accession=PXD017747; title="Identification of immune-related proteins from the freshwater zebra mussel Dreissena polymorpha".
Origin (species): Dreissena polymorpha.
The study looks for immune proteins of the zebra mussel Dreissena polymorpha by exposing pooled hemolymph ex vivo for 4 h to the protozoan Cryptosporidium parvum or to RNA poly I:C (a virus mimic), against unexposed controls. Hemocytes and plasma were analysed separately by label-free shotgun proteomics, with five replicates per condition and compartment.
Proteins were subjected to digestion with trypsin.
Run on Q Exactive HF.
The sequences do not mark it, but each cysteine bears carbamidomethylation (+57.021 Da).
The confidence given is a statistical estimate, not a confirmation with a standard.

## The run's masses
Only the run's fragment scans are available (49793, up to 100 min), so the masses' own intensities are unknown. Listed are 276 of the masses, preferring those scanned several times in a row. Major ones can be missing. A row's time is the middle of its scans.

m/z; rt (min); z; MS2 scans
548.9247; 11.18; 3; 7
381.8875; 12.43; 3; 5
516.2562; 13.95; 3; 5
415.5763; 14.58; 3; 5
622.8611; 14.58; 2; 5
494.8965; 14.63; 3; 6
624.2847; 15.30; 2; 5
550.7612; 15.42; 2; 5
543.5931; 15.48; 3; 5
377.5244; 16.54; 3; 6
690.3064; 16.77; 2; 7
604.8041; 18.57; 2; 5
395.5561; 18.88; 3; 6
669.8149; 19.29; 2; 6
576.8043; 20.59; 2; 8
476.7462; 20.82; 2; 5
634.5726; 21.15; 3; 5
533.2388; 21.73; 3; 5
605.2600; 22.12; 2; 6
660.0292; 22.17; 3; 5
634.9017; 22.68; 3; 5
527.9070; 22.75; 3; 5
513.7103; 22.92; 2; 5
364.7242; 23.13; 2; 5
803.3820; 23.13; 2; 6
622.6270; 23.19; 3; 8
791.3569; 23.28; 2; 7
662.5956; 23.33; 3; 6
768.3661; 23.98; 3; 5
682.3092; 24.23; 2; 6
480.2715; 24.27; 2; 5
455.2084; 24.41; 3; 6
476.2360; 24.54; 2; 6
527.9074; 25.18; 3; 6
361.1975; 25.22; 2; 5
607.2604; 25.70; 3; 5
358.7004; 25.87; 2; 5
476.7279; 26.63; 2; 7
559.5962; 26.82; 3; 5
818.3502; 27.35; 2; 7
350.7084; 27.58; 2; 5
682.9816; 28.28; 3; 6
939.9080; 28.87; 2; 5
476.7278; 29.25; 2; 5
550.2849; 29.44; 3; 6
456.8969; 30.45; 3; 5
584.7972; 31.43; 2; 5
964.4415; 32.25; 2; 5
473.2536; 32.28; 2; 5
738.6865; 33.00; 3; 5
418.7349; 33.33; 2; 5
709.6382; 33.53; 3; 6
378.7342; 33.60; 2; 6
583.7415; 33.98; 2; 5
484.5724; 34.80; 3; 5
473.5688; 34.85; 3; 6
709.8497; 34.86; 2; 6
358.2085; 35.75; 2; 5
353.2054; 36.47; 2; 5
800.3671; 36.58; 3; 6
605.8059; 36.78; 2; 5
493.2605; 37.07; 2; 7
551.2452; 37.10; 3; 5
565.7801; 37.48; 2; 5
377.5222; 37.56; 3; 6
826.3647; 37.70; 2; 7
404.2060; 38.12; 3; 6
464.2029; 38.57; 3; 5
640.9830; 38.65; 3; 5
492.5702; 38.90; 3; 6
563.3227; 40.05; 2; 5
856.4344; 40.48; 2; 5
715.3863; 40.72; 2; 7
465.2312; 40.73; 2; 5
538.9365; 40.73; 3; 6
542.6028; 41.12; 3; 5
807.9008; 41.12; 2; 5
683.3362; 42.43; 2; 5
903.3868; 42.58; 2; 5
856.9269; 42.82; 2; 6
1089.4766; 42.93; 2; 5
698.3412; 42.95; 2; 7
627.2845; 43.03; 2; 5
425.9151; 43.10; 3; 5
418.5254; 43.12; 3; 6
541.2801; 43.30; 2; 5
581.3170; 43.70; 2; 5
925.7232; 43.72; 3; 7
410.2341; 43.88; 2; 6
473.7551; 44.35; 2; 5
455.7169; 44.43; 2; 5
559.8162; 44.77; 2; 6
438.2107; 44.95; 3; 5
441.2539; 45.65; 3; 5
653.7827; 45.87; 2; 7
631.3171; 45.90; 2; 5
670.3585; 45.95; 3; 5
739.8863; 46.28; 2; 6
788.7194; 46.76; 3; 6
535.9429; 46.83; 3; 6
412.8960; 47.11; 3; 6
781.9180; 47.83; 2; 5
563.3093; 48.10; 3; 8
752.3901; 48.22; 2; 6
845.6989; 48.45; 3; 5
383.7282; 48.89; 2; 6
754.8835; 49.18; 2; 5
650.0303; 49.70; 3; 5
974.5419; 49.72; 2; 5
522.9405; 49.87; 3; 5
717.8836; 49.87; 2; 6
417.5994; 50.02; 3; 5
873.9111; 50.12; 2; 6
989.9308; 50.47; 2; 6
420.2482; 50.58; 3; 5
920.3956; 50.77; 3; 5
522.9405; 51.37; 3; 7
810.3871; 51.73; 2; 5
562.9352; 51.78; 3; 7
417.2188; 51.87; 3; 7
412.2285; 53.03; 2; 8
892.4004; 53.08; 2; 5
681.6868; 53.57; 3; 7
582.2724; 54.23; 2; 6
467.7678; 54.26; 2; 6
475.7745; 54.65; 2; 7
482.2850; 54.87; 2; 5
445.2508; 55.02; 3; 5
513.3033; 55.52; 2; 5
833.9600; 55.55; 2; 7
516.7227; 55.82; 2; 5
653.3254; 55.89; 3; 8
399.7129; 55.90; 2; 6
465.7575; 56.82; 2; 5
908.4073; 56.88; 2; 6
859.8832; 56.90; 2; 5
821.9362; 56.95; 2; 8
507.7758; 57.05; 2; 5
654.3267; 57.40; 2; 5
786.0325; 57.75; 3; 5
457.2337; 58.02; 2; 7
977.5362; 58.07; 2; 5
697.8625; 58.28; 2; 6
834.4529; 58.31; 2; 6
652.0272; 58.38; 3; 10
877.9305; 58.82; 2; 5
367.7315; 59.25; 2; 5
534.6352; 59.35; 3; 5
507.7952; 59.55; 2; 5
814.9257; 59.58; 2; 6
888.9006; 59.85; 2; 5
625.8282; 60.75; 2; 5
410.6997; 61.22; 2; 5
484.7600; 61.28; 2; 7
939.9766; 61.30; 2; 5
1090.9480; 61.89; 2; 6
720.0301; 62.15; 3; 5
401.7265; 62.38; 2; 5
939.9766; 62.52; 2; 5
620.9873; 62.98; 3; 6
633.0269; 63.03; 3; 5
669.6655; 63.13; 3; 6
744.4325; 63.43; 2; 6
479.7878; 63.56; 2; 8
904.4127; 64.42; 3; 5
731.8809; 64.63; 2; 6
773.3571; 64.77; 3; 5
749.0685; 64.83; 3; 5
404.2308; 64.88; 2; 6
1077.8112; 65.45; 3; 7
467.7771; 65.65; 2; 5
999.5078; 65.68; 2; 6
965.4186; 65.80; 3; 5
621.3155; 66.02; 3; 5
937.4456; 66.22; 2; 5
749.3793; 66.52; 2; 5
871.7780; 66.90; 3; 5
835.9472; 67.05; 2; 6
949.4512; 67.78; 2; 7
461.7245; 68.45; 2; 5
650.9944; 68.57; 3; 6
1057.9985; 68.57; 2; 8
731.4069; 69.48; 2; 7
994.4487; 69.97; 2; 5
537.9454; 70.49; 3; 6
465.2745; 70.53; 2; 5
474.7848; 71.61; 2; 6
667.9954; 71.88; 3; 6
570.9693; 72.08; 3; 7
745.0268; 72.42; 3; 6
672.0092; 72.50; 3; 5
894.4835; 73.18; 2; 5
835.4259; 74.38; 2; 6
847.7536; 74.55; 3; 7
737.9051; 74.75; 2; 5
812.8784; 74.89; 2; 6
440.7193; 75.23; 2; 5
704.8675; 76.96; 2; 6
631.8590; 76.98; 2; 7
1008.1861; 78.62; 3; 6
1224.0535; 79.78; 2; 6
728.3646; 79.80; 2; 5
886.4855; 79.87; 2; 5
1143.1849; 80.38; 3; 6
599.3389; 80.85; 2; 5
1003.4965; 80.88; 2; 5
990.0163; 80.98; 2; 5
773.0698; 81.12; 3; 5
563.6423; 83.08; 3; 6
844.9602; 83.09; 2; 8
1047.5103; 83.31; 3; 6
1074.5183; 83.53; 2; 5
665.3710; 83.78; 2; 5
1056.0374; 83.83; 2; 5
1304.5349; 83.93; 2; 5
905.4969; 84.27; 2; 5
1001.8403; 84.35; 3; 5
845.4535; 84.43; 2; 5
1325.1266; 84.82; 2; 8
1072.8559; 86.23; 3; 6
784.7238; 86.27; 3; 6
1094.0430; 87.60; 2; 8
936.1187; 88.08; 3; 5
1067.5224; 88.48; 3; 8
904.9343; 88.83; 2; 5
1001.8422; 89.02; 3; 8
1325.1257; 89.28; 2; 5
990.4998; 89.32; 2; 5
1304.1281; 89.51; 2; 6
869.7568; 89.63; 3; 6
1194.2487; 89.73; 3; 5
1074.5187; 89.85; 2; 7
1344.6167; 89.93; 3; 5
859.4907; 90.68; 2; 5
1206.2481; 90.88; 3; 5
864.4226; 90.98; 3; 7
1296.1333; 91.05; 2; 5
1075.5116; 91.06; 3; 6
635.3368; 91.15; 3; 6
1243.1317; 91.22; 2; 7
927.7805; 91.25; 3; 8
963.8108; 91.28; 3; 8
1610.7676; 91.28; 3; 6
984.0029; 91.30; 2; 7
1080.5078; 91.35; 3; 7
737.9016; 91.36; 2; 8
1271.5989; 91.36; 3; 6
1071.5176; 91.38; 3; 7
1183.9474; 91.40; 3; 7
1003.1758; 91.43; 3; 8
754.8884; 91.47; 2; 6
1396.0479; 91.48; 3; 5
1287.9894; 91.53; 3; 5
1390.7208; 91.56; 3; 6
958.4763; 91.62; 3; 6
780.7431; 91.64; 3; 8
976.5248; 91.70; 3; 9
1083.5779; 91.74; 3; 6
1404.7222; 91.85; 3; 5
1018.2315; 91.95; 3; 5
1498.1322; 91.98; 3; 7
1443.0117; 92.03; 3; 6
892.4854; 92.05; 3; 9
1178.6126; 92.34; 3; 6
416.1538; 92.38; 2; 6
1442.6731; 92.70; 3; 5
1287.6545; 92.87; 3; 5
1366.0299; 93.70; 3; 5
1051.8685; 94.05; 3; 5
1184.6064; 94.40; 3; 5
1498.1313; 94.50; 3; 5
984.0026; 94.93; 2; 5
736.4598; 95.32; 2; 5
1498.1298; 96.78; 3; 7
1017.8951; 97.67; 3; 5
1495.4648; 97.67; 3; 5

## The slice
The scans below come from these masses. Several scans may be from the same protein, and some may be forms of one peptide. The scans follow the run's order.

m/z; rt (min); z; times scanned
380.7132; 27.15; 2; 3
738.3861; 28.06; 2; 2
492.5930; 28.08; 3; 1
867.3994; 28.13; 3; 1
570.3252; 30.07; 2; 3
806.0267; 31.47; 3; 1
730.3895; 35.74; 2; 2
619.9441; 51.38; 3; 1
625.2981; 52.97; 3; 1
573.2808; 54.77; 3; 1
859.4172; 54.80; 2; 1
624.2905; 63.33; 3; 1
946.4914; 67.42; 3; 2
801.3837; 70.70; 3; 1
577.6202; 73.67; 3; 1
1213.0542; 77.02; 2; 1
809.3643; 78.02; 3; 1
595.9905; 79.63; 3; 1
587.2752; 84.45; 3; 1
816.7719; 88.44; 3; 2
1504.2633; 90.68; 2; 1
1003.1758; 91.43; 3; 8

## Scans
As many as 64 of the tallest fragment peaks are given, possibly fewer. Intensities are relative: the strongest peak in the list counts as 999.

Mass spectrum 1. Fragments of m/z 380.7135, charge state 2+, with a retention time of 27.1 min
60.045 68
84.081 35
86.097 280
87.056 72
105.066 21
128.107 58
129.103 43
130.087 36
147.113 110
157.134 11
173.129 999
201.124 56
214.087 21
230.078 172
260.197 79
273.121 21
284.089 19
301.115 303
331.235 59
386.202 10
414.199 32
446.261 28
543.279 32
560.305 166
Peak labels:
- y1+, 147.113
- y2+, 260.197
- y3+, 331.235
- y4+, 446.261
- y5+, 560.305
- b2+, 201.124
- y1-H2O+, 129.103
- y1-NH3+, 130.087
- y5-NH3+, 543.279
- a1+, 60.045
- a2+, 173.129
- internal ND, 230.078
- internal NDA, 301.115
- internal INDA, 414.199
- Imm-K-NH3, 84.081
- Imm-L/I, 86.097
- Imm-N, 87.056
Potential peptides: {"SINDAIK": "98%"}

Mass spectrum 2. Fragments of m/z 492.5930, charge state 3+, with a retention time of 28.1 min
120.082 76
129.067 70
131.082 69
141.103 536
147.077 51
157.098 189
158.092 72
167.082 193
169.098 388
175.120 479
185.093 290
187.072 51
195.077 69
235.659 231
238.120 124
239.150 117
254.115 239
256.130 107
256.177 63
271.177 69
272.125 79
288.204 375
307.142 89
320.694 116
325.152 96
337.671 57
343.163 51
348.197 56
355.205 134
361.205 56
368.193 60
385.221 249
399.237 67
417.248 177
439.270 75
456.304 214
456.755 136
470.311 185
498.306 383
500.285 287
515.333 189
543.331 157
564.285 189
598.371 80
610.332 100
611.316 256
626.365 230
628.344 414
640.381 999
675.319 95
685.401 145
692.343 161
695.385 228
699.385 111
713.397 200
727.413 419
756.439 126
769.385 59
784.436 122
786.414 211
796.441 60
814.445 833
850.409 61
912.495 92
Peak labels:
- y1+, 175.120
- y2+, 288.204
- y3+, 417.248
- y4+, 564.285
- y5+, 692.343
- y7+, 850.409
- b2+, 256.177
- b3+, 385.221
- b4+, 498.306
- b5+, 626.365
- b6+, 713.397
- b7+, 784.436
- b8+, 912.495
- b8++, 456.755
- y1-NH3+, 158.092
- y2-NH3+, 271.177
- y3-H2O+, 399.237
- y4-CH4SO+, 500.285
- y5-CH4SO+, 628.344
- y5-NH3+, 675.319
- y5-H2O++, 337.671
- y6-CH4SO+, 699.385
- y7-CH4SO+, 786.414
- b2-NH3+, 239.150
- b2-NH3++, 120.082
- b3-NH3+, 368.193
- b6-H2O+, 695.385
- b6-H2O++, 348.197
- a4+, 470.311
- a5+, 598.371
- a6+, 685.401
- a7+, 756.439
Potential peptides: {"VREIQSAQM[Oxidation]EIR": "99%"}
Further peaks fit a co-eluting peptide: APSSPSPALR (2+), giving b2+ 169.098, b3+ 256.130, b4+ 343.163, y5+ 543.331, y6+ 640.381, y7+ 727.413, y8+ 814.445

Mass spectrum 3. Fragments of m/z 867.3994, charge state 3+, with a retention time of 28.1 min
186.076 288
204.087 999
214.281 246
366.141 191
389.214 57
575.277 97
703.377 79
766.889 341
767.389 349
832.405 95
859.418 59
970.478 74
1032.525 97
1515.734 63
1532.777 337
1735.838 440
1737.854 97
Peak labels: no ion series assigned
Potential peptides: no peptide assigned

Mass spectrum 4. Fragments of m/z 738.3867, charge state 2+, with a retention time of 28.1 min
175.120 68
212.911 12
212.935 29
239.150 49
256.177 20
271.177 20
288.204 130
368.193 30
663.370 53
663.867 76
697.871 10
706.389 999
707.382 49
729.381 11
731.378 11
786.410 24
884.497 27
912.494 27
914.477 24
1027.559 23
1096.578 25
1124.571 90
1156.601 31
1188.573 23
The same neutral mass as scan 2, at another charge and at about the same time. The peaks in common include scan 2's b2+, b8+, y1+ and y2+.
Peak labels:
- y1+, 175.120
- y2+, 288.204
- b2+, 256.177
- b8+, 912.494
- b10+, 1188.573
- y2-NH3+, 271.177
- y7-CH4SO+, 786.410
- y8-CH4SO+, 914.477
- y9-CH4SO+, 1027.559
- y10-CH4SO+, 1156.601
- b2-NH3+, 239.150
- b3-NH3+, 368.193
- b10-CH4SO+, 1124.571
- a8+, 884.497
- parent-CH4SO++, 706.389
- parent-H2O++, 729.381
Potential peptides: {"VREIQSAQM[Oxidation]EIR": "90%"}

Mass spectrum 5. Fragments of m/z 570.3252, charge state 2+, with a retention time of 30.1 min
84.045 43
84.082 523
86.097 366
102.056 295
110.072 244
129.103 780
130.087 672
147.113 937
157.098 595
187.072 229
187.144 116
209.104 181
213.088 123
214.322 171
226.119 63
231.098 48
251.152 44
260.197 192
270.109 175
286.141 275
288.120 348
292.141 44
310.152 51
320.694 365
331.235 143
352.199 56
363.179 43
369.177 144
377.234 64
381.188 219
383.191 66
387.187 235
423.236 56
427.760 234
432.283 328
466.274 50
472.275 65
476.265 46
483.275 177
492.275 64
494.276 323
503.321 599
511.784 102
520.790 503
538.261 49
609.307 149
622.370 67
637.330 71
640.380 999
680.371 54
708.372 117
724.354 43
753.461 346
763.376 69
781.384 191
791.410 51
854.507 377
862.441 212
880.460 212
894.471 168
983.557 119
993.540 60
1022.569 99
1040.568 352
Peak labels: no ion series assigned
Potential peptides: no confident match

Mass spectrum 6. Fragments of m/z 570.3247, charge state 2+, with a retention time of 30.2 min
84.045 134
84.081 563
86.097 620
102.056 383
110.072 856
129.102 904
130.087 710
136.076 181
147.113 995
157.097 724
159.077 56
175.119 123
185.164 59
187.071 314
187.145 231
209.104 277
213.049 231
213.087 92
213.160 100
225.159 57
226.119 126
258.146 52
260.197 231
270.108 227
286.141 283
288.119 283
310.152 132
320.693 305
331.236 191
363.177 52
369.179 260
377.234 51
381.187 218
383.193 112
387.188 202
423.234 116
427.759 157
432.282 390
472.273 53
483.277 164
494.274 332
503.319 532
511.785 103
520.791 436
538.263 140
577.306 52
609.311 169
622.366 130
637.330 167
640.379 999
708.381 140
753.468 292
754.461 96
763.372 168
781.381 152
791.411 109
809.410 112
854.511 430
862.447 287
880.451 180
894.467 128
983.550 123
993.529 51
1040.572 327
Peak labels:
- y1+, 147.113
- y2+, 260.197
- y3+, 331.236
- y4+, 432.282
- b6+, 708.381
- b7+, 809.410
- b8+, 880.451
- b9+, 993.529
- y1-H2O+, 129.102
- y1-NH3+, 130.087
- b7-H2O+, 791.411
- b8-H2O+, 862.447
- Imm-E-H2O, 84.045
- Imm-K-NH3, 84.081
- Imm-L/I, 86.097
- Imm-E, 102.056
- Imm-H, 110.072
Potential peptides: {"HGKEIE[Methyl]TAIK": "10%", "HGKE[Methyl]IETAIK": "10%", "HGK[Methyl]EIETAIK": "5%"}

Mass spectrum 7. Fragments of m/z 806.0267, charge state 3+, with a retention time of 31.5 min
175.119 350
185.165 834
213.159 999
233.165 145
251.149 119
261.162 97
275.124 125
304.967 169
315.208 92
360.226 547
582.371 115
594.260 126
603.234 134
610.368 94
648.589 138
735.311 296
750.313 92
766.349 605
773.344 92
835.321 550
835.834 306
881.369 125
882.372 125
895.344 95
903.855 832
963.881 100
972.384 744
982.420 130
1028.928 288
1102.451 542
Peak labels:
- y1+, 175.119
- y5+, 594.260
- y7+, 766.349
- y8+, 881.369
- y9+, 982.420
- y15++, 835.321
- y16++, 903.855
- y17++, 972.384
- y18++, 1028.928
- y19++, 1102.451
- y19+++, 735.311
- b2+, 213.159
- b3+, 360.226
- b5+, 610.368
- y16-NH3++, 895.344
- y17-NH3++, 963.881
- a2+, 185.165
- a5+, 582.371
- internal IH, 251.149
- internal HH, 275.124
- y8+ iso1, 882.372
Potential peptides: {"VIFIHHTETSSCTDTATCSAR, carrying a sodium ion in place of a proton (+21.982 Da) at an undetermined site": "90%"}

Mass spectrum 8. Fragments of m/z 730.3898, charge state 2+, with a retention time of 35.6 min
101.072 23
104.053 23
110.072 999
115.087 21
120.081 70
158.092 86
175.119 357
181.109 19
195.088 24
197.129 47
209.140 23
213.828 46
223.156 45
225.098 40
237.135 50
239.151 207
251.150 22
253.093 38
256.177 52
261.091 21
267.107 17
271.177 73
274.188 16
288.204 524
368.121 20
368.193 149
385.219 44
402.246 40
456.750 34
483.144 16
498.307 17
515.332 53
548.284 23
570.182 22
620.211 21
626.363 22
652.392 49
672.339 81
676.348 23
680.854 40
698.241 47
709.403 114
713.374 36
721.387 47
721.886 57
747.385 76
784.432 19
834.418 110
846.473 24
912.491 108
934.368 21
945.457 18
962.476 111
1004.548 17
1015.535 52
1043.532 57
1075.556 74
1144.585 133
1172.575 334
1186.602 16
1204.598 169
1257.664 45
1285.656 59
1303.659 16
Against scan 2, this peptide measures about 15.99 Da lighter. The peaks in common include scan 2's b3+, b4+, b5+, b7+, b8+, b8++, y1+ and y2+. Shifted by that mass: scan 2's y4+ to 548.284, y5+ to 676.348, y7+ to 834.418.
Peak labels:
- y1+, 175.119
- y2+, 288.204
- y4+, 548.284
- y5+, 676.348
- y6+, 747.385
- y7+, 834.418
- y8+, 962.476
- y9+, 1075.556
- y10+, 1204.598
- y11++, 680.854
- b2+, 256.177
- b3+, 385.219
- b4+, 498.307
- b5+, 626.363
- b7+, 784.432
- b8+, 912.491
- b8++, 456.750
- b9+, 1043.532
- b10+, 1172.575
- b11+, 1285.656
- y1-NH3+, 158.092
- y2-NH3+, 271.177
- y8-NH3+, 945.457
- y10-H2O+, 1186.602
- y11-NH3++, 672.339
- b2-NH3+, 239.151
- b3-NH3+, 368.193
- a9+, 1015.535
- a10+, 1144.585
- a11+, 1257.664
- parent-H2O++, 721.387
- internal ME, 261.091
- Imm-Q, 101.072
- Imm-M, 104.053
- parent-H2O++ iso1, 721.886
Potential peptides: {"VREIQSAQMEIR": "99%"}

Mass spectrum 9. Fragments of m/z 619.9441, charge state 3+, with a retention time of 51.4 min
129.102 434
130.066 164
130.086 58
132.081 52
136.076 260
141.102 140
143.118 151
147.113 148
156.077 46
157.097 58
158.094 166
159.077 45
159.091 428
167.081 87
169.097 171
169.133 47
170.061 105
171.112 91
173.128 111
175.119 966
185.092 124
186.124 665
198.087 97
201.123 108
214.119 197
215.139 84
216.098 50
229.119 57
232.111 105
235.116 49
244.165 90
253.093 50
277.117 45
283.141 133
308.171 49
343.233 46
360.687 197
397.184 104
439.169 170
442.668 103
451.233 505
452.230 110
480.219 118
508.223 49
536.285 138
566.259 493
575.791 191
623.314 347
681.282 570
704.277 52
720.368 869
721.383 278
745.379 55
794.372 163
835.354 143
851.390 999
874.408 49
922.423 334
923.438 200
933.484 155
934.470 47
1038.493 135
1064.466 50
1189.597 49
Peak labels:
- y1+, 175.119
- y3+, 451.233
- y4+, 566.259
- y5+, 681.282
- y6+, 794.372
- y7+, 851.390
- y8+, 922.423
- b3+, 439.169
- b7+, 835.354
- b10+, 1064.466
- y1-NH3+, 158.094
- b6-NH3+, 704.277
- internal GL-CO, 143.118
- internal GL, 171.112
- internal NT-H2O, 198.087
- internal LD-CO, 201.123
- internal NT, 216.098
- internal LD, 229.119
- internal DH, 253.093
- internal FE, 277.117
- internal PGQ, 283.141
- internal PGQN, 397.184
- Imm-W, 159.091
Potential peptides: {"WDHPGQNTAGLDDFER": "99%"}

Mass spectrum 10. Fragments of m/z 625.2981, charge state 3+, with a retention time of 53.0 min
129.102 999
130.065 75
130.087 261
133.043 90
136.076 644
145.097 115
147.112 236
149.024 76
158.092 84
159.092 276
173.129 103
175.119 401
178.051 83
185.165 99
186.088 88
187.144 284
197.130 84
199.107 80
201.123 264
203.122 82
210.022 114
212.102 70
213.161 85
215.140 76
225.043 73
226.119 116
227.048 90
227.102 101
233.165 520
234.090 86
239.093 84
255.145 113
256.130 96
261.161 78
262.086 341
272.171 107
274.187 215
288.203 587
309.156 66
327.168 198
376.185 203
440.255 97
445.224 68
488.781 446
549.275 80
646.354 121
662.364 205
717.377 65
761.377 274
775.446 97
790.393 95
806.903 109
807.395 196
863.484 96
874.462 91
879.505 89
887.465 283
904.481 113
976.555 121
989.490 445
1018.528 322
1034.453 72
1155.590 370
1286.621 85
Peak labels:
- y1+, 175.119
- y2+, 272.171
- y4+, 549.275
- y5+, 662.364
- y6+, 775.446
- y7+, 904.481
- y8+, 1018.528
- y9+, 1155.590
- y10+, 1286.621
- y14++, 806.903
- b2+, 262.086
- y1-NH3+, 158.092
- y2-NH3+, 255.145
- y3-NH3+, 445.224
- y7-NH3+, 887.465
- a2+, 234.090
- internal PGT, 256.130
- internal PGTA, 327.168
- Imm-C(cam), 133.043
- Imm-W, 159.092
Potential peptides: {"TCPGTAMHNEIISW[Trp->Kynurenin]PR": "90%"}

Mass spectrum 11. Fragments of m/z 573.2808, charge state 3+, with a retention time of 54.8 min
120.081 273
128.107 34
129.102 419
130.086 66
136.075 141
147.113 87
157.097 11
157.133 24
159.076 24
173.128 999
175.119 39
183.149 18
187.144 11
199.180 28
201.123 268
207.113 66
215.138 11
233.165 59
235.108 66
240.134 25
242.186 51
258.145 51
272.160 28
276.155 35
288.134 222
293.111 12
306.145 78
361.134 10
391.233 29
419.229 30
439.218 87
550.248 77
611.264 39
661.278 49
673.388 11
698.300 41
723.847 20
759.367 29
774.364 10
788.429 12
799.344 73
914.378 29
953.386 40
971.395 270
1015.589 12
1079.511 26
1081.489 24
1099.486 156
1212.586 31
Peak labels:
- y1+, 147.113
- y2+, 276.155
- y3+, 439.218
- y5+, 611.264
- y6+, 698.300
- y7+, 799.344
- y8+, 914.378
- y9+, 971.395
- y10+, 1099.486
- y10++, 550.248
- y11+, 1212.586
- y13++, 723.847
- y14++, 759.367
- b2+, 201.123
- b3+, 272.160
- y1-H2O+, 129.102
- y1-NH3+, 130.086
- y2-H2O+, 258.145
- y9-H2O+, 953.386
- y10-H2O+, 1081.489
- a2+, 173.128
- internal AS, 159.076
- internal SF-CO, 207.113
- internal SF, 235.108
- internal IK, 242.186
- internal ASF-H2O, 288.134
- internal YE, 293.111
- internal ASF, 306.145
- internal GDTS, 361.134
- internal LASF, 419.229
- Imm-F, 120.081
- Imm-Y, 136.075
Potential peptides: {"SLASFIKGDTSGDYEK": "99%"}

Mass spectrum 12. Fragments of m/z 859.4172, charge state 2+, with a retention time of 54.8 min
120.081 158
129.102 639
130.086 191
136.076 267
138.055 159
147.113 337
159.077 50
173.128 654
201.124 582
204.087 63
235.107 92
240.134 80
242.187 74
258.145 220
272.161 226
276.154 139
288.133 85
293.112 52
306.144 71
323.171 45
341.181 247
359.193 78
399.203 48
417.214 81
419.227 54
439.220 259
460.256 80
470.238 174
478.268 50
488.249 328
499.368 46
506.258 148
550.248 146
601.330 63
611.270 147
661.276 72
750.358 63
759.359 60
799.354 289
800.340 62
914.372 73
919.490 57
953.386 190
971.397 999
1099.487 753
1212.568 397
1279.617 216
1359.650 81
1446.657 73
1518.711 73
Same neutral mass as scan 11, in a different charge state and at about the same time. The peaks in common include scan 11's y5+, y7+, y8+, y9+, y10+, y10++, y11+ and y14++.
Peak labels:
- y1+, 147.113
- y2+, 276.154
- y3+, 439.220
- y5+, 611.270
- y7+, 799.354
- y8+, 914.372
- y9+, 971.397
- y10+, 1099.487
- y10++, 550.248
- y11+, 1212.568
- y12+, 1359.650
- y13+, 1446.657
- y14++, 759.359
- b2+, 201.124
- b3+, 272.161
- b4+, 359.193
- b5+, 506.258
- b9+, 919.490
- b13+, 1279.617
- y1-H2O+, 129.102
- y1-NH3+, 130.086
- y2-H2O+, 258.145
- y9-H2O+, 953.386
- y14-H2O++, 750.358
- b4-H2O+, 341.181
- b5-H2O+, 488.249
- b6-H2O+, 601.330
- a2+, 173.128
- a5+, 478.268
- internal AS, 159.077
- internal SF, 235.107
- internal IK, 242.187
- internal ASF-H2O, 288.133
- internal YE, 293.112
- internal ASF, 306.144
- internal LASF, 419.227
- Imm-F, 120.081
- Imm-Y, 136.076
Potential peptides: {"SLASFIKGDTSGDYEK": "99%"}

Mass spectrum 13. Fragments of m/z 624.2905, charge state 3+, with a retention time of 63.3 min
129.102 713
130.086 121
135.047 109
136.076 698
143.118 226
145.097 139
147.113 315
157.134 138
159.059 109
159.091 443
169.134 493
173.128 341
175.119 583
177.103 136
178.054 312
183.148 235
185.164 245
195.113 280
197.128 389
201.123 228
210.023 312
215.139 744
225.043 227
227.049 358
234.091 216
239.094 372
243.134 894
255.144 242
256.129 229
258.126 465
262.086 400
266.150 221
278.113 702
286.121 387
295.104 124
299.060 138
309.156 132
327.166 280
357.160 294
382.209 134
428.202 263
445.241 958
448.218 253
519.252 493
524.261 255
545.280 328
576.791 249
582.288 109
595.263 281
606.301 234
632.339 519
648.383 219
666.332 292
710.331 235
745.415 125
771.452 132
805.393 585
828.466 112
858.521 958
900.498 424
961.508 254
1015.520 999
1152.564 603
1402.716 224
Against scan 10, the neutral mass is about 3.02 Da lighter. The peaks in common include scan 10's b2+ and y1+. Shifted by that mass, divided by the ion's charge: that scan's y8+ to 1015.520, y9+ to 1152.564, y14++ to 805.393.
Peak labels:
- y1+, 175.119
- y4+, 545.280
- y6+, 771.452
- y7+, 900.498
- y8+, 1015.520
- y9+, 1152.564
- y9++, 576.791
- y14++, 805.393
- b2+, 262.086
- y2-NH3+, 255.144
- a2+, 234.091
- internal PGT, 256.129
- internal PGTA, 327.166
- internal PGTAMH, 595.263
- Imm-W, 159.091
Potential peptides: {"TCPGTAMHN[Deamidated]EIISWPR": "90%"}

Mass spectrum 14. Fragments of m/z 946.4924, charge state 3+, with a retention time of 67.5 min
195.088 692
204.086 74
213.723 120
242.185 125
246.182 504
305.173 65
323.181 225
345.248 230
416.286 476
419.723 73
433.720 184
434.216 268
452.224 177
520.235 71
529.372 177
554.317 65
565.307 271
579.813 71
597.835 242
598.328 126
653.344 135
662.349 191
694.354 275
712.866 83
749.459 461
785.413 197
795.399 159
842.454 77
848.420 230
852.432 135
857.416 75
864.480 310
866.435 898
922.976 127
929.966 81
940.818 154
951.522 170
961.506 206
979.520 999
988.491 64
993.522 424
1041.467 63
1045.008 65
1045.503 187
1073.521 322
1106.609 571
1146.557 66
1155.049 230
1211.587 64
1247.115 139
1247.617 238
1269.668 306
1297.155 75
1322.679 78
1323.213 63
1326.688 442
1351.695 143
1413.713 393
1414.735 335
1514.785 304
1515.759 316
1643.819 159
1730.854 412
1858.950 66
Peak labels:
- y2+, 246.182
- y3+, 345.248
- y4+, 416.286
- y5+, 529.372
- y7+, 749.459
- y8+, 864.480
- y9+, 993.522
- y10+, 1106.609
- y11+, 1269.668
- y12+, 1326.688
- y13+, 1413.713
- y14+, 1514.785
- y15+, 1643.819
- y16+, 1730.854
- y17+, 1858.950
- y17++, 929.966
- b2+, 195.088
- b3+, 323.181
- b4+, 452.224
- b5+, 565.307
- b6+, 694.354
- b7+, 795.399
- b8+, 866.435
- b8++, 433.720
- b9+, 979.520
- b10++, 554.317
- b11++, 597.835
- b12++, 662.349
- b13++, 712.866
- b17++, 922.976
- b19++, 1045.008
- b20++, 1073.521
- b21++, 1155.049
- b22++, 1211.587
- b23++, 1247.115
- b3-H2O+, 305.173
- b4-H2O+, 434.216
- b8-H2O+, 848.420
- b9-H2O+, 961.506
- b12-H2O++, 653.344
- b16-H2O++, 857.416
- b21-NH3++, 1146.557
- a9+, 951.522
- parent-NH3+++, 940.818
- internal IK, 242.185
- b23++ iso1, 1247.617
Potential peptides: {"HGKEIETAIKSETSGYLEDGYLAVVK": "99%"}

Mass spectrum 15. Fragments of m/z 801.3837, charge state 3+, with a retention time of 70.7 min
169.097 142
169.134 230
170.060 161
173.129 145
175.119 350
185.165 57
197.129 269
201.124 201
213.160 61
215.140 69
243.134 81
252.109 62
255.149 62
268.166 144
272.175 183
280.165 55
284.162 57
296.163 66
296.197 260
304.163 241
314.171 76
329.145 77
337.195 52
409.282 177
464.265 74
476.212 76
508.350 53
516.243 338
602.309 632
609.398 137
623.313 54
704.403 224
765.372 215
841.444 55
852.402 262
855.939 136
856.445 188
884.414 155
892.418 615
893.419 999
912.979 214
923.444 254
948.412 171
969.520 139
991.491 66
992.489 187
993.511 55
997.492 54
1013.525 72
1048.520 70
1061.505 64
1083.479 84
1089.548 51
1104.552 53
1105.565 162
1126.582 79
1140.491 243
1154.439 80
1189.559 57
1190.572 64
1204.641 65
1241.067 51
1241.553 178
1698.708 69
Peak labels:
- y1+, 175.119
- y5+, 602.309
- y6+, 765.372
- y7+, 852.402
- y8+, 923.444
- y9+, 1083.479
- y10+, 1140.491
- y11+, 1241.553
- b2+, 201.124
- b5++, 296.163
- b6+, 704.403
- b9+, 1048.520
- b9-NH3++, 516.243
- b11-NH3++, 623.313
- b16-NH3++, 892.418
- b18-NH3++, 997.492
- a2+, 173.129
- internal IT-H2O, 197.129
- internal IT, 215.140
Potential peptides: {"VTFDKLPSCITGCASYPLCGR": "99%"}

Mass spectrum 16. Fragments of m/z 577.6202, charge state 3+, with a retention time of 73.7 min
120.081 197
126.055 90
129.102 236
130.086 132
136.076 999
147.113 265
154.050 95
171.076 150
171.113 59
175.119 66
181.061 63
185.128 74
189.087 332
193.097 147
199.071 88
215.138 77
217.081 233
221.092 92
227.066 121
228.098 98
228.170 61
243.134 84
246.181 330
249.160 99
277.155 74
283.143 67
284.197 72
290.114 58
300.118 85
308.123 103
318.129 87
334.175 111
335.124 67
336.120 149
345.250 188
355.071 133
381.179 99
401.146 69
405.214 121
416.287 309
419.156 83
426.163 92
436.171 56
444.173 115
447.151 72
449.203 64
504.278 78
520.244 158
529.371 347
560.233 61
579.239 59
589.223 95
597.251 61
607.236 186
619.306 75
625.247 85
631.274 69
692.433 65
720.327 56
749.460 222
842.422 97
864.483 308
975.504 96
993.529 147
Compared with scan 14, this peptide measures about 1106.62 Da lighter. The peaks in common include that scan's y2+, y3+, y4+, y5+, y7+, y8+ and y9+.
Peak labels:
- y1+, 147.113
- y2+, 246.181
- y3+, 345.250
- y4+, 416.287
- y5+, 529.371
- y6+, 692.433
- y7+, 749.460
- y8+, 864.483
- y9+, 993.529
- b2+, 217.081
- b3+, 318.129
- b6+, 625.247
- y1-H2O+, 129.102
- y1-NH3+, 130.086
- y2-H2O+, 228.170
- b2-H2O+, 199.071
- b3-H2O+, 300.118
- b5-H2O+, 444.173
- b6-H2O+, 607.236
- b7-H2O+, 720.327
- a2+, 189.087
- a6+, 597.251
- internal AV, 171.113
- internal LA, 185.128
- internal GY-CO, 193.097
- internal LE-CO, 215.138
- internal GY, 221.092
- internal LE, 243.134
- internal YL-CO, 249.160
- internal YL, 277.155
- internal LAV, 284.197
- internal SGY-H2O, 290.114
- internal SGY, 308.123
- internal GYL, 334.175
- internal DGY, 336.120
- internal GYLA, 405.214
- internal DGYL, 449.203
- Imm-Y, 136.076
Potential peptides: {"SETSGYLEDGYLAVVK": "99%"}

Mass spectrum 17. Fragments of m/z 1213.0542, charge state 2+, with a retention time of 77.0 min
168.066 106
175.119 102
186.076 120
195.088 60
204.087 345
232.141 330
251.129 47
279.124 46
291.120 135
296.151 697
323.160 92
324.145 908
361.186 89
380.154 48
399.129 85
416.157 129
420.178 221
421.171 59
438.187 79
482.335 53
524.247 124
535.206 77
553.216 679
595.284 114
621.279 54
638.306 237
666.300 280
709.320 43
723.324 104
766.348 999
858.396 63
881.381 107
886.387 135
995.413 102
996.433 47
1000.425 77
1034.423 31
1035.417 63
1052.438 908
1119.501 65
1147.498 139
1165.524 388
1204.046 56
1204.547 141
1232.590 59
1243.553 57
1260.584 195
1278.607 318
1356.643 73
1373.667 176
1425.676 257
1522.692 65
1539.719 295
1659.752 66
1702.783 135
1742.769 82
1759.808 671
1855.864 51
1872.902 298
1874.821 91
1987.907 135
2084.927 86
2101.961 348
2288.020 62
Peak labels:
- y1+, 175.119
- y2+, 232.141
- y3+, 361.186
- y4+, 524.247
- y5+, 595.284
- y6+, 709.320
- y7+, 766.348
- y8+, 881.381
- y9+, 995.413
- y10+, 1052.438
- y11+, 1165.524
- y12+, 1278.607
- y13+, 1425.676
- y14+, 1539.719
- y15+, 1702.783
- y16+, 1759.808
- y17+, 1872.902
- y18+, 1987.907
- y19+, 2101.961
- y20+, 2288.020
- b2+, 324.145
- b3+, 438.187
- b4+, 553.216
- b5+, 666.300
- b6+, 723.324
- b7+, 886.387
- b8+, 1000.425
- b9+, 1147.498
- b10+, 1260.584
- b11+, 1373.667
- b14+, 1659.752
- y10-H2O+, 1034.423
- y10-NH3+, 1035.417
- y14-NH3+, 1522.692
- y16-NH3+, 1742.769
- y17-NH3+, 1855.864
- y19-NH3+, 2084.927
- b3-H2O+, 420.178
- b4-H2O+, 535.206
- b10-NH3+, 1243.553
- b11-NH3+, 1356.643
- a2+, 296.151
- a5+, 638.306
- a9+, 1119.501
- a10+, 1232.590
- parent-H2O++, 1204.046
- parent-NH3++, 1204.547
- internal WND, 416.157
- internal AYEG, 421.171
Potential peptides: {"HWNDIGYNFLIGNDGNAYEGR": "99%"}

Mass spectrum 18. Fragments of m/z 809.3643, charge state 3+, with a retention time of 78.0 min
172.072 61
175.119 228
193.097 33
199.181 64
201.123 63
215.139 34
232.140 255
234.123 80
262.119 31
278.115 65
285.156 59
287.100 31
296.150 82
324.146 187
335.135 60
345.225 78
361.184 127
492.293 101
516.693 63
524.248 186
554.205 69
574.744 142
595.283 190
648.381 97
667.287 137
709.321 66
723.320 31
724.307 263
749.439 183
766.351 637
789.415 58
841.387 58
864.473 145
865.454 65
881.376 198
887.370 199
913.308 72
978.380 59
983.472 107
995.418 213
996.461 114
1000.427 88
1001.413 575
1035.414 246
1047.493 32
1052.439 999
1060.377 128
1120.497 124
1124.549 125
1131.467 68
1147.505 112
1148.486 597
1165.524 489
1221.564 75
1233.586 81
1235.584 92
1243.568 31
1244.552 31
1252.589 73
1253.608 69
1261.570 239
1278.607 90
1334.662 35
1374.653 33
Relative to scan 17, this peptide measures about 0.98 Da heavier. Recurring here: scan 17's y5+, y6+, y7+, y8+, y9+, y10+, y11+ and y12+. Moved by the same mass: that scan's b4+ to 554.205, b5+ to 667.287, b6+ to 724.307, b7+ to 887.370, b8+ to 1001.413.
Peak labels:
- y1+, 175.119
- y2+, 232.140
- y3+, 361.184
- y4+, 524.248
- y5+, 595.283
- y6+, 709.321
- y7+, 766.351
- y8+, 881.376
- y9+, 995.418
- y10+, 1052.439
- y11+, 1165.524
- y12+, 1278.607
- b2+, 324.146
- b4+, 554.205
- b5+, 667.287
- b6+, 724.307
- b7+, 887.370
- b8+, 1001.413
- b9+, 1148.486
- b9++, 574.744
- b10+, 1261.570
- b11+, 1374.653
- y10-NH3+, 1035.414
- y11-H2O+, 1147.505
- a2+, 296.150
- internal GN, 172.072
- internal NF-CO, 234.123
- internal NF, 262.119
- internal YN, 278.115
- internal IGN, 285.156
- internal GND, 287.100
- internal GYN, 335.135
Potential peptides: {"HWN[Deamidated]DIGYNFLIGNDGNAYEGR": "95%"}

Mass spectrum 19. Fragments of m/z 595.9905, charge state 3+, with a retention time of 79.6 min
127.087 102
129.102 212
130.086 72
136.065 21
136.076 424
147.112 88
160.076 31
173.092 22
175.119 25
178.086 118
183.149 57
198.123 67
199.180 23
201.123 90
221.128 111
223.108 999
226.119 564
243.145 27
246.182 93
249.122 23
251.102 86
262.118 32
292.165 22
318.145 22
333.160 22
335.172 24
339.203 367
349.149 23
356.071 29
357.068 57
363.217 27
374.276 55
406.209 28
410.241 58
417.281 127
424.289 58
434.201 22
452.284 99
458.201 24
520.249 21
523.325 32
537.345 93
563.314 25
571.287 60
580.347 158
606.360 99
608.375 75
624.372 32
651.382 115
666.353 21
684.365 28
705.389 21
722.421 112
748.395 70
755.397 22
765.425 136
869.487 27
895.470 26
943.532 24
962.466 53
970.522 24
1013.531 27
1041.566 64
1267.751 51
Peak labels: no ion series assigned
Potential peptides: not identified

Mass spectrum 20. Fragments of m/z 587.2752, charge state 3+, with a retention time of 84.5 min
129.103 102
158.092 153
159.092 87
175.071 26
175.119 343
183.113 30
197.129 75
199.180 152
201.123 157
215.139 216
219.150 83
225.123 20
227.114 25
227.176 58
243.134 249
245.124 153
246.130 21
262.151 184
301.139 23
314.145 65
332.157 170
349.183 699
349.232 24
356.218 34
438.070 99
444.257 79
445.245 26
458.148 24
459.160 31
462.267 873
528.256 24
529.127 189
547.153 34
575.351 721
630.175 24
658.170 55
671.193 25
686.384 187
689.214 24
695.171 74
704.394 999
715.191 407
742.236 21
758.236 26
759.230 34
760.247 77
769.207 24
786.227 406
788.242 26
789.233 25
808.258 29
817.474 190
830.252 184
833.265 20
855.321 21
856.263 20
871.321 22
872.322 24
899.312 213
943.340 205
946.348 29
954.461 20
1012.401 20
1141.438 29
Peak labels:
- y1+, 175.119
- y2+, 262.151
- y3+, 349.183
- y4+, 462.267
- y5+, 575.351
- y6+, 704.394
- y7+, 817.474
- b8+, 830.252
- b9+, 943.340
- y1-NH3+, 158.092
- y2-NH3+, 245.124
- y3-NH3+, 332.157
- y4-H2O+, 444.257
- y4-NH3+, 445.245
- y6-H2O+, 686.384
- a2+, 219.150
- internal SS, 175.071
- internal LS-H2O, 183.113
- internal LI-CO, 199.180
- internal LS, 201.123
- internal IE-CO, 215.139
- internal IE-H2O, 225.123
- internal LI, 227.176
- internal IE, 243.134
- internal LIE, 356.218
Potential peptides: {"FVGTDEGALIEILSSR with an iron(III) ion in place of three protons (+52.911 Da); the site is not settled": "90%"}

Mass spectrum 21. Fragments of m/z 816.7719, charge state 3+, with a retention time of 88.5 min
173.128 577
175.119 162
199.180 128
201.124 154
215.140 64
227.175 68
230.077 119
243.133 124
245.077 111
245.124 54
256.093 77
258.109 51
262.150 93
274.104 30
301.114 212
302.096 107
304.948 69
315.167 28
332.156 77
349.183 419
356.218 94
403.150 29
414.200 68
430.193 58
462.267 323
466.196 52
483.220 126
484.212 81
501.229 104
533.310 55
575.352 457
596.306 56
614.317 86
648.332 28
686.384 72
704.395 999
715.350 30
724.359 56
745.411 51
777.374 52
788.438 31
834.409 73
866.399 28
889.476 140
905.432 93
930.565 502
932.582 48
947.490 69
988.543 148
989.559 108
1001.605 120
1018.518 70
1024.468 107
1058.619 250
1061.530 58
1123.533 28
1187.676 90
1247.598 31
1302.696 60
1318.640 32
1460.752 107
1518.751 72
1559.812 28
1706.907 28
Against scan 20, this peptide measures about 688.49 Da heavier. The peaks in common include scan 20's y1+, y2+, y3+, y4+, y5+ and y6+. Moved by the same mass: that scan's b8+ to 1518.751 (b15+ here).
Peak labels:
- y1+, 175.119
- y2+, 262.150
- y3+, 349.183
- y4+, 462.267
- y5+, 575.352
- y6+, 704.395
- y8+, 930.565
- y9+, 1001.605
- y10+, 1058.619
- y11+, 1187.676
- y12+, 1302.696
- y14+, 1460.752
- y15+, 1559.812
- y16+, 1706.907
- b2+, 201.124
- b3+, 315.167
- b4+, 430.193
- b5+, 501.229
- b6+, 614.317
- b8+, 889.476
- b9+, 988.543
- b14++, 724.359
- b15+, 1518.751
- y2-NH3+, 245.124
- y3-NH3+, 332.156
- y6-H2O+, 686.384
- b5-H2O+, 483.220
- b5-NH3+, 484.212
- b6-H2O+, 596.306
- b14-H2O++, 715.350
- a2+, 173.128
- internal LI-CO, 199.180
- internal IE-CO, 215.140
- internal LI, 227.175
- internal ND, 230.077
- internal IE, 243.133
- internal DE, 245.077
- internal GTD-H2O, 256.093
- internal EGA, 258.109
- internal GTD, 274.104
- internal NDA, 301.114
- internal DEG, 302.096
- internal LIE, 356.218
- internal INDA, 414.200
Potential peptides: {"SINDAIKFVGTDEGALIEILSSR": "99%"}

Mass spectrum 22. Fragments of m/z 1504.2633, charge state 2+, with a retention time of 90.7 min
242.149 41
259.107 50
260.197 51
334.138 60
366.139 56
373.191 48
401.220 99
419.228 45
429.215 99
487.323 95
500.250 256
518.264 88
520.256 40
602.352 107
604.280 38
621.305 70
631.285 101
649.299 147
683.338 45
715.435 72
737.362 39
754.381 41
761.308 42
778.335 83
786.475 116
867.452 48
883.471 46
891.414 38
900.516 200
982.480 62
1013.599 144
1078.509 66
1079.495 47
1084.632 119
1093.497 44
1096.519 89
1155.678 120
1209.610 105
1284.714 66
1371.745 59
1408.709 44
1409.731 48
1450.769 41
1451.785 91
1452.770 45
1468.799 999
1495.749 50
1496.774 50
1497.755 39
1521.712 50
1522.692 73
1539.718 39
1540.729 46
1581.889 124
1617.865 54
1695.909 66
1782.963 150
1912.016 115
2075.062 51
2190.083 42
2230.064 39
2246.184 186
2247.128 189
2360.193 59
Peak labels:
- y2+, 260.197
- y4+, 487.323
- y5+, 602.352
- y6+, 715.435
- y7+, 786.475
- y8+, 900.516
- y9+, 1013.599
- y10+, 1084.632
- y11+, 1155.678
- y12+, 1284.714
- y13+, 1371.745
- y14+, 1468.799
- y15+, 1581.889
- y16+, 1695.909
- y17+, 1782.963
- y18+, 1912.016
- y19+, 2075.062
- b3+, 334.138
- b5+, 518.264
- b6+, 649.299
- b10+, 1096.519
- b14+, 1539.718
- y14-NH3+, 1451.785
- b2-H2O+, 259.107
- b4-H2O+, 429.215
- b5-H2O+, 500.250
- b6-H2O+, 631.285
- b10-H2O+, 1078.509
- b10-NH3+, 1079.495
- b14-H2O+, 1521.712
- b14-NH3+, 1522.692
- a6+, 621.305
- parent-NH3++, 1495.749
- internal GIA, 242.149
- internal GIAM, 373.191
- b14+ iso1, 1540.729
Potential peptides: {"EFGIAMIGNYESNLPSEAALNALDNILK": "99%"}

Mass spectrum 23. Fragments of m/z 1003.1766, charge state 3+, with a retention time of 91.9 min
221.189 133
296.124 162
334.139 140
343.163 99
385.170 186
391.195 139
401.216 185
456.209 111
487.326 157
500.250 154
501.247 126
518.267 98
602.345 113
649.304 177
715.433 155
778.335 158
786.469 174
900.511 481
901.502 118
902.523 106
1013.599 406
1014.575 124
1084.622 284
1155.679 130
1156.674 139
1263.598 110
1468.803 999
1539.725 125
Same neutral mass as scan 22, in a different charge state. Recurring here: scan 22's y5+, y6+, y7+, y8+, y9+, y10+, y11+ and y14+.
Peak labels:
- y4+, 487.326
- y5+, 602.345
- y6+, 715.433
- y7+, 786.469
- y8+, 900.511
- y9+, 1013.599
- y10+, 1084.622
- y11+, 1155.679
- y14+, 1468.803
- b3+, 334.139
- b5+, 518.267
- b6+, 649.304
- b14+, 1539.725
- b5-H2O+, 500.250
- internal LDN, 343.163
- internal PSEA, 385.170
- internal PSEAA, 456.209
- y11+ iso1, 1156.674
Potential peptides: {"EFGIAMIGNYESNLPSEAALNALDNILK": "90%"}

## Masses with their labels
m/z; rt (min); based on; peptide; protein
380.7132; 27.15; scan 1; SINDAIK; Annexin (A0A9D4R6A9)
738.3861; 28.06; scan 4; VREIQSAQM[Oxidation]EIR; Peptidoglycan-recognition protein (A0A9D4CSJ6)
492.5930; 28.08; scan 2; VREIQSAQM[Oxidation]EIR; Peptidoglycan-recognition protein (A0A9D4CSJ6)
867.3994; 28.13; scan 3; unknown; -
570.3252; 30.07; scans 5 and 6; HGKEIE[Methyl]TAIK (only a guess); Annexin (A0A9D4R6A9), if the peptide is right
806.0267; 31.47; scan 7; VIFIHHTETSSCTDTATCSAR with a sodium ion in place of a proton (+21.982 Da); the site is not settled; Peptidoglycan-recognition protein (A0A9D4CSJ6)
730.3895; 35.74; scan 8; VREIQSAQMEIR; Peptidoglycan-recognition protein (A0A9D4CSJ6)
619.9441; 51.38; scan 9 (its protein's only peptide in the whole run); WDHPGQNTAGLDDFER; cAMP-dependent protein kinase (A0A9D4R011) (rests on one peptide)
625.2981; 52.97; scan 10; TCPGTAMHNEIISW[Trp->Kynurenin]PR; Peptidoglycan-recognition protein (A0A9D4CSJ6)
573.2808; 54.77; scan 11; SLASFIKGDTSGDYEK; Annexin (A0A9D4R6A9)
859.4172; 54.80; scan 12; SLASFIKGDTSGDYEK; Annexin (A0A9D4R6A9)
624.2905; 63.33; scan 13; TCPGTAMHN[Deamidated]EIISWPR; Peptidoglycan-recognition protein (A0A9D4CSJ6)
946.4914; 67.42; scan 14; HGKEIETAIKSETSGYLEDGYLAVVK; Annexin (A0A9D4R6A9)
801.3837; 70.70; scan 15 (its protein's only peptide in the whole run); VTFDKLPSCITGCASYPLCGR; Uncharacterized protein (A0A9D4BQQ0) (rests on one peptide)
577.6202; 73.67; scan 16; SETSGYLEDGYLAVVK; Annexin (A0A9D4R6A9)
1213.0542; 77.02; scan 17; HWNDIGYNFLIGNDGNAYEGR; Peptidoglycan-recognition protein (A0A9D4CSJ6)
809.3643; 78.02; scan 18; HWN[Deamidated]DIGYNFLIGNDGNAYEGR; Peptidoglycan-recognition protein (A0A9D4CSJ6)
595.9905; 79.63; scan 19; unknown; -
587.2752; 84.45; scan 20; FVGTDEGALIEILSSR, carrying an iron(III) ion in place of three protons (+52.911 Da) at an undetermined site; Annexin (A0A9D4R6A9)
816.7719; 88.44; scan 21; SINDAIKFVGTDEGALIEILSSR; Annexin (A0A9D4R6A9)
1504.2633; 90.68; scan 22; EFGIAMIGNYESNLPSEAALNALDNILK; Peptidoglycan-recognition protein (A0A9D4CSJ6)
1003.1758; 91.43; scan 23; EFGIAMIGNYESNLPSEAALNALDNILK; Peptidoglycan-recognition protein (A0A9D4CSJ6)

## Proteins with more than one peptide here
- Scans 1, 11, 12, 14, 16, 20 and 21: 6 peptides of Annexin (DPMN_098065, A0A9D4R6A9). These scans cover residues 104-126, 226-251 and 304-319 of its 328 residues. Scan 6 may belong here too.
- Scans 2, 4, 7, 8, 10, 13, 17, 18, 22 and 23: 5 peptides of Peptidoglycan-recognition protein (DPMN_056893, A0A9D4CSJ6). These scans cover residues 50-103, 119-146 and 170-185 of its 190 residues.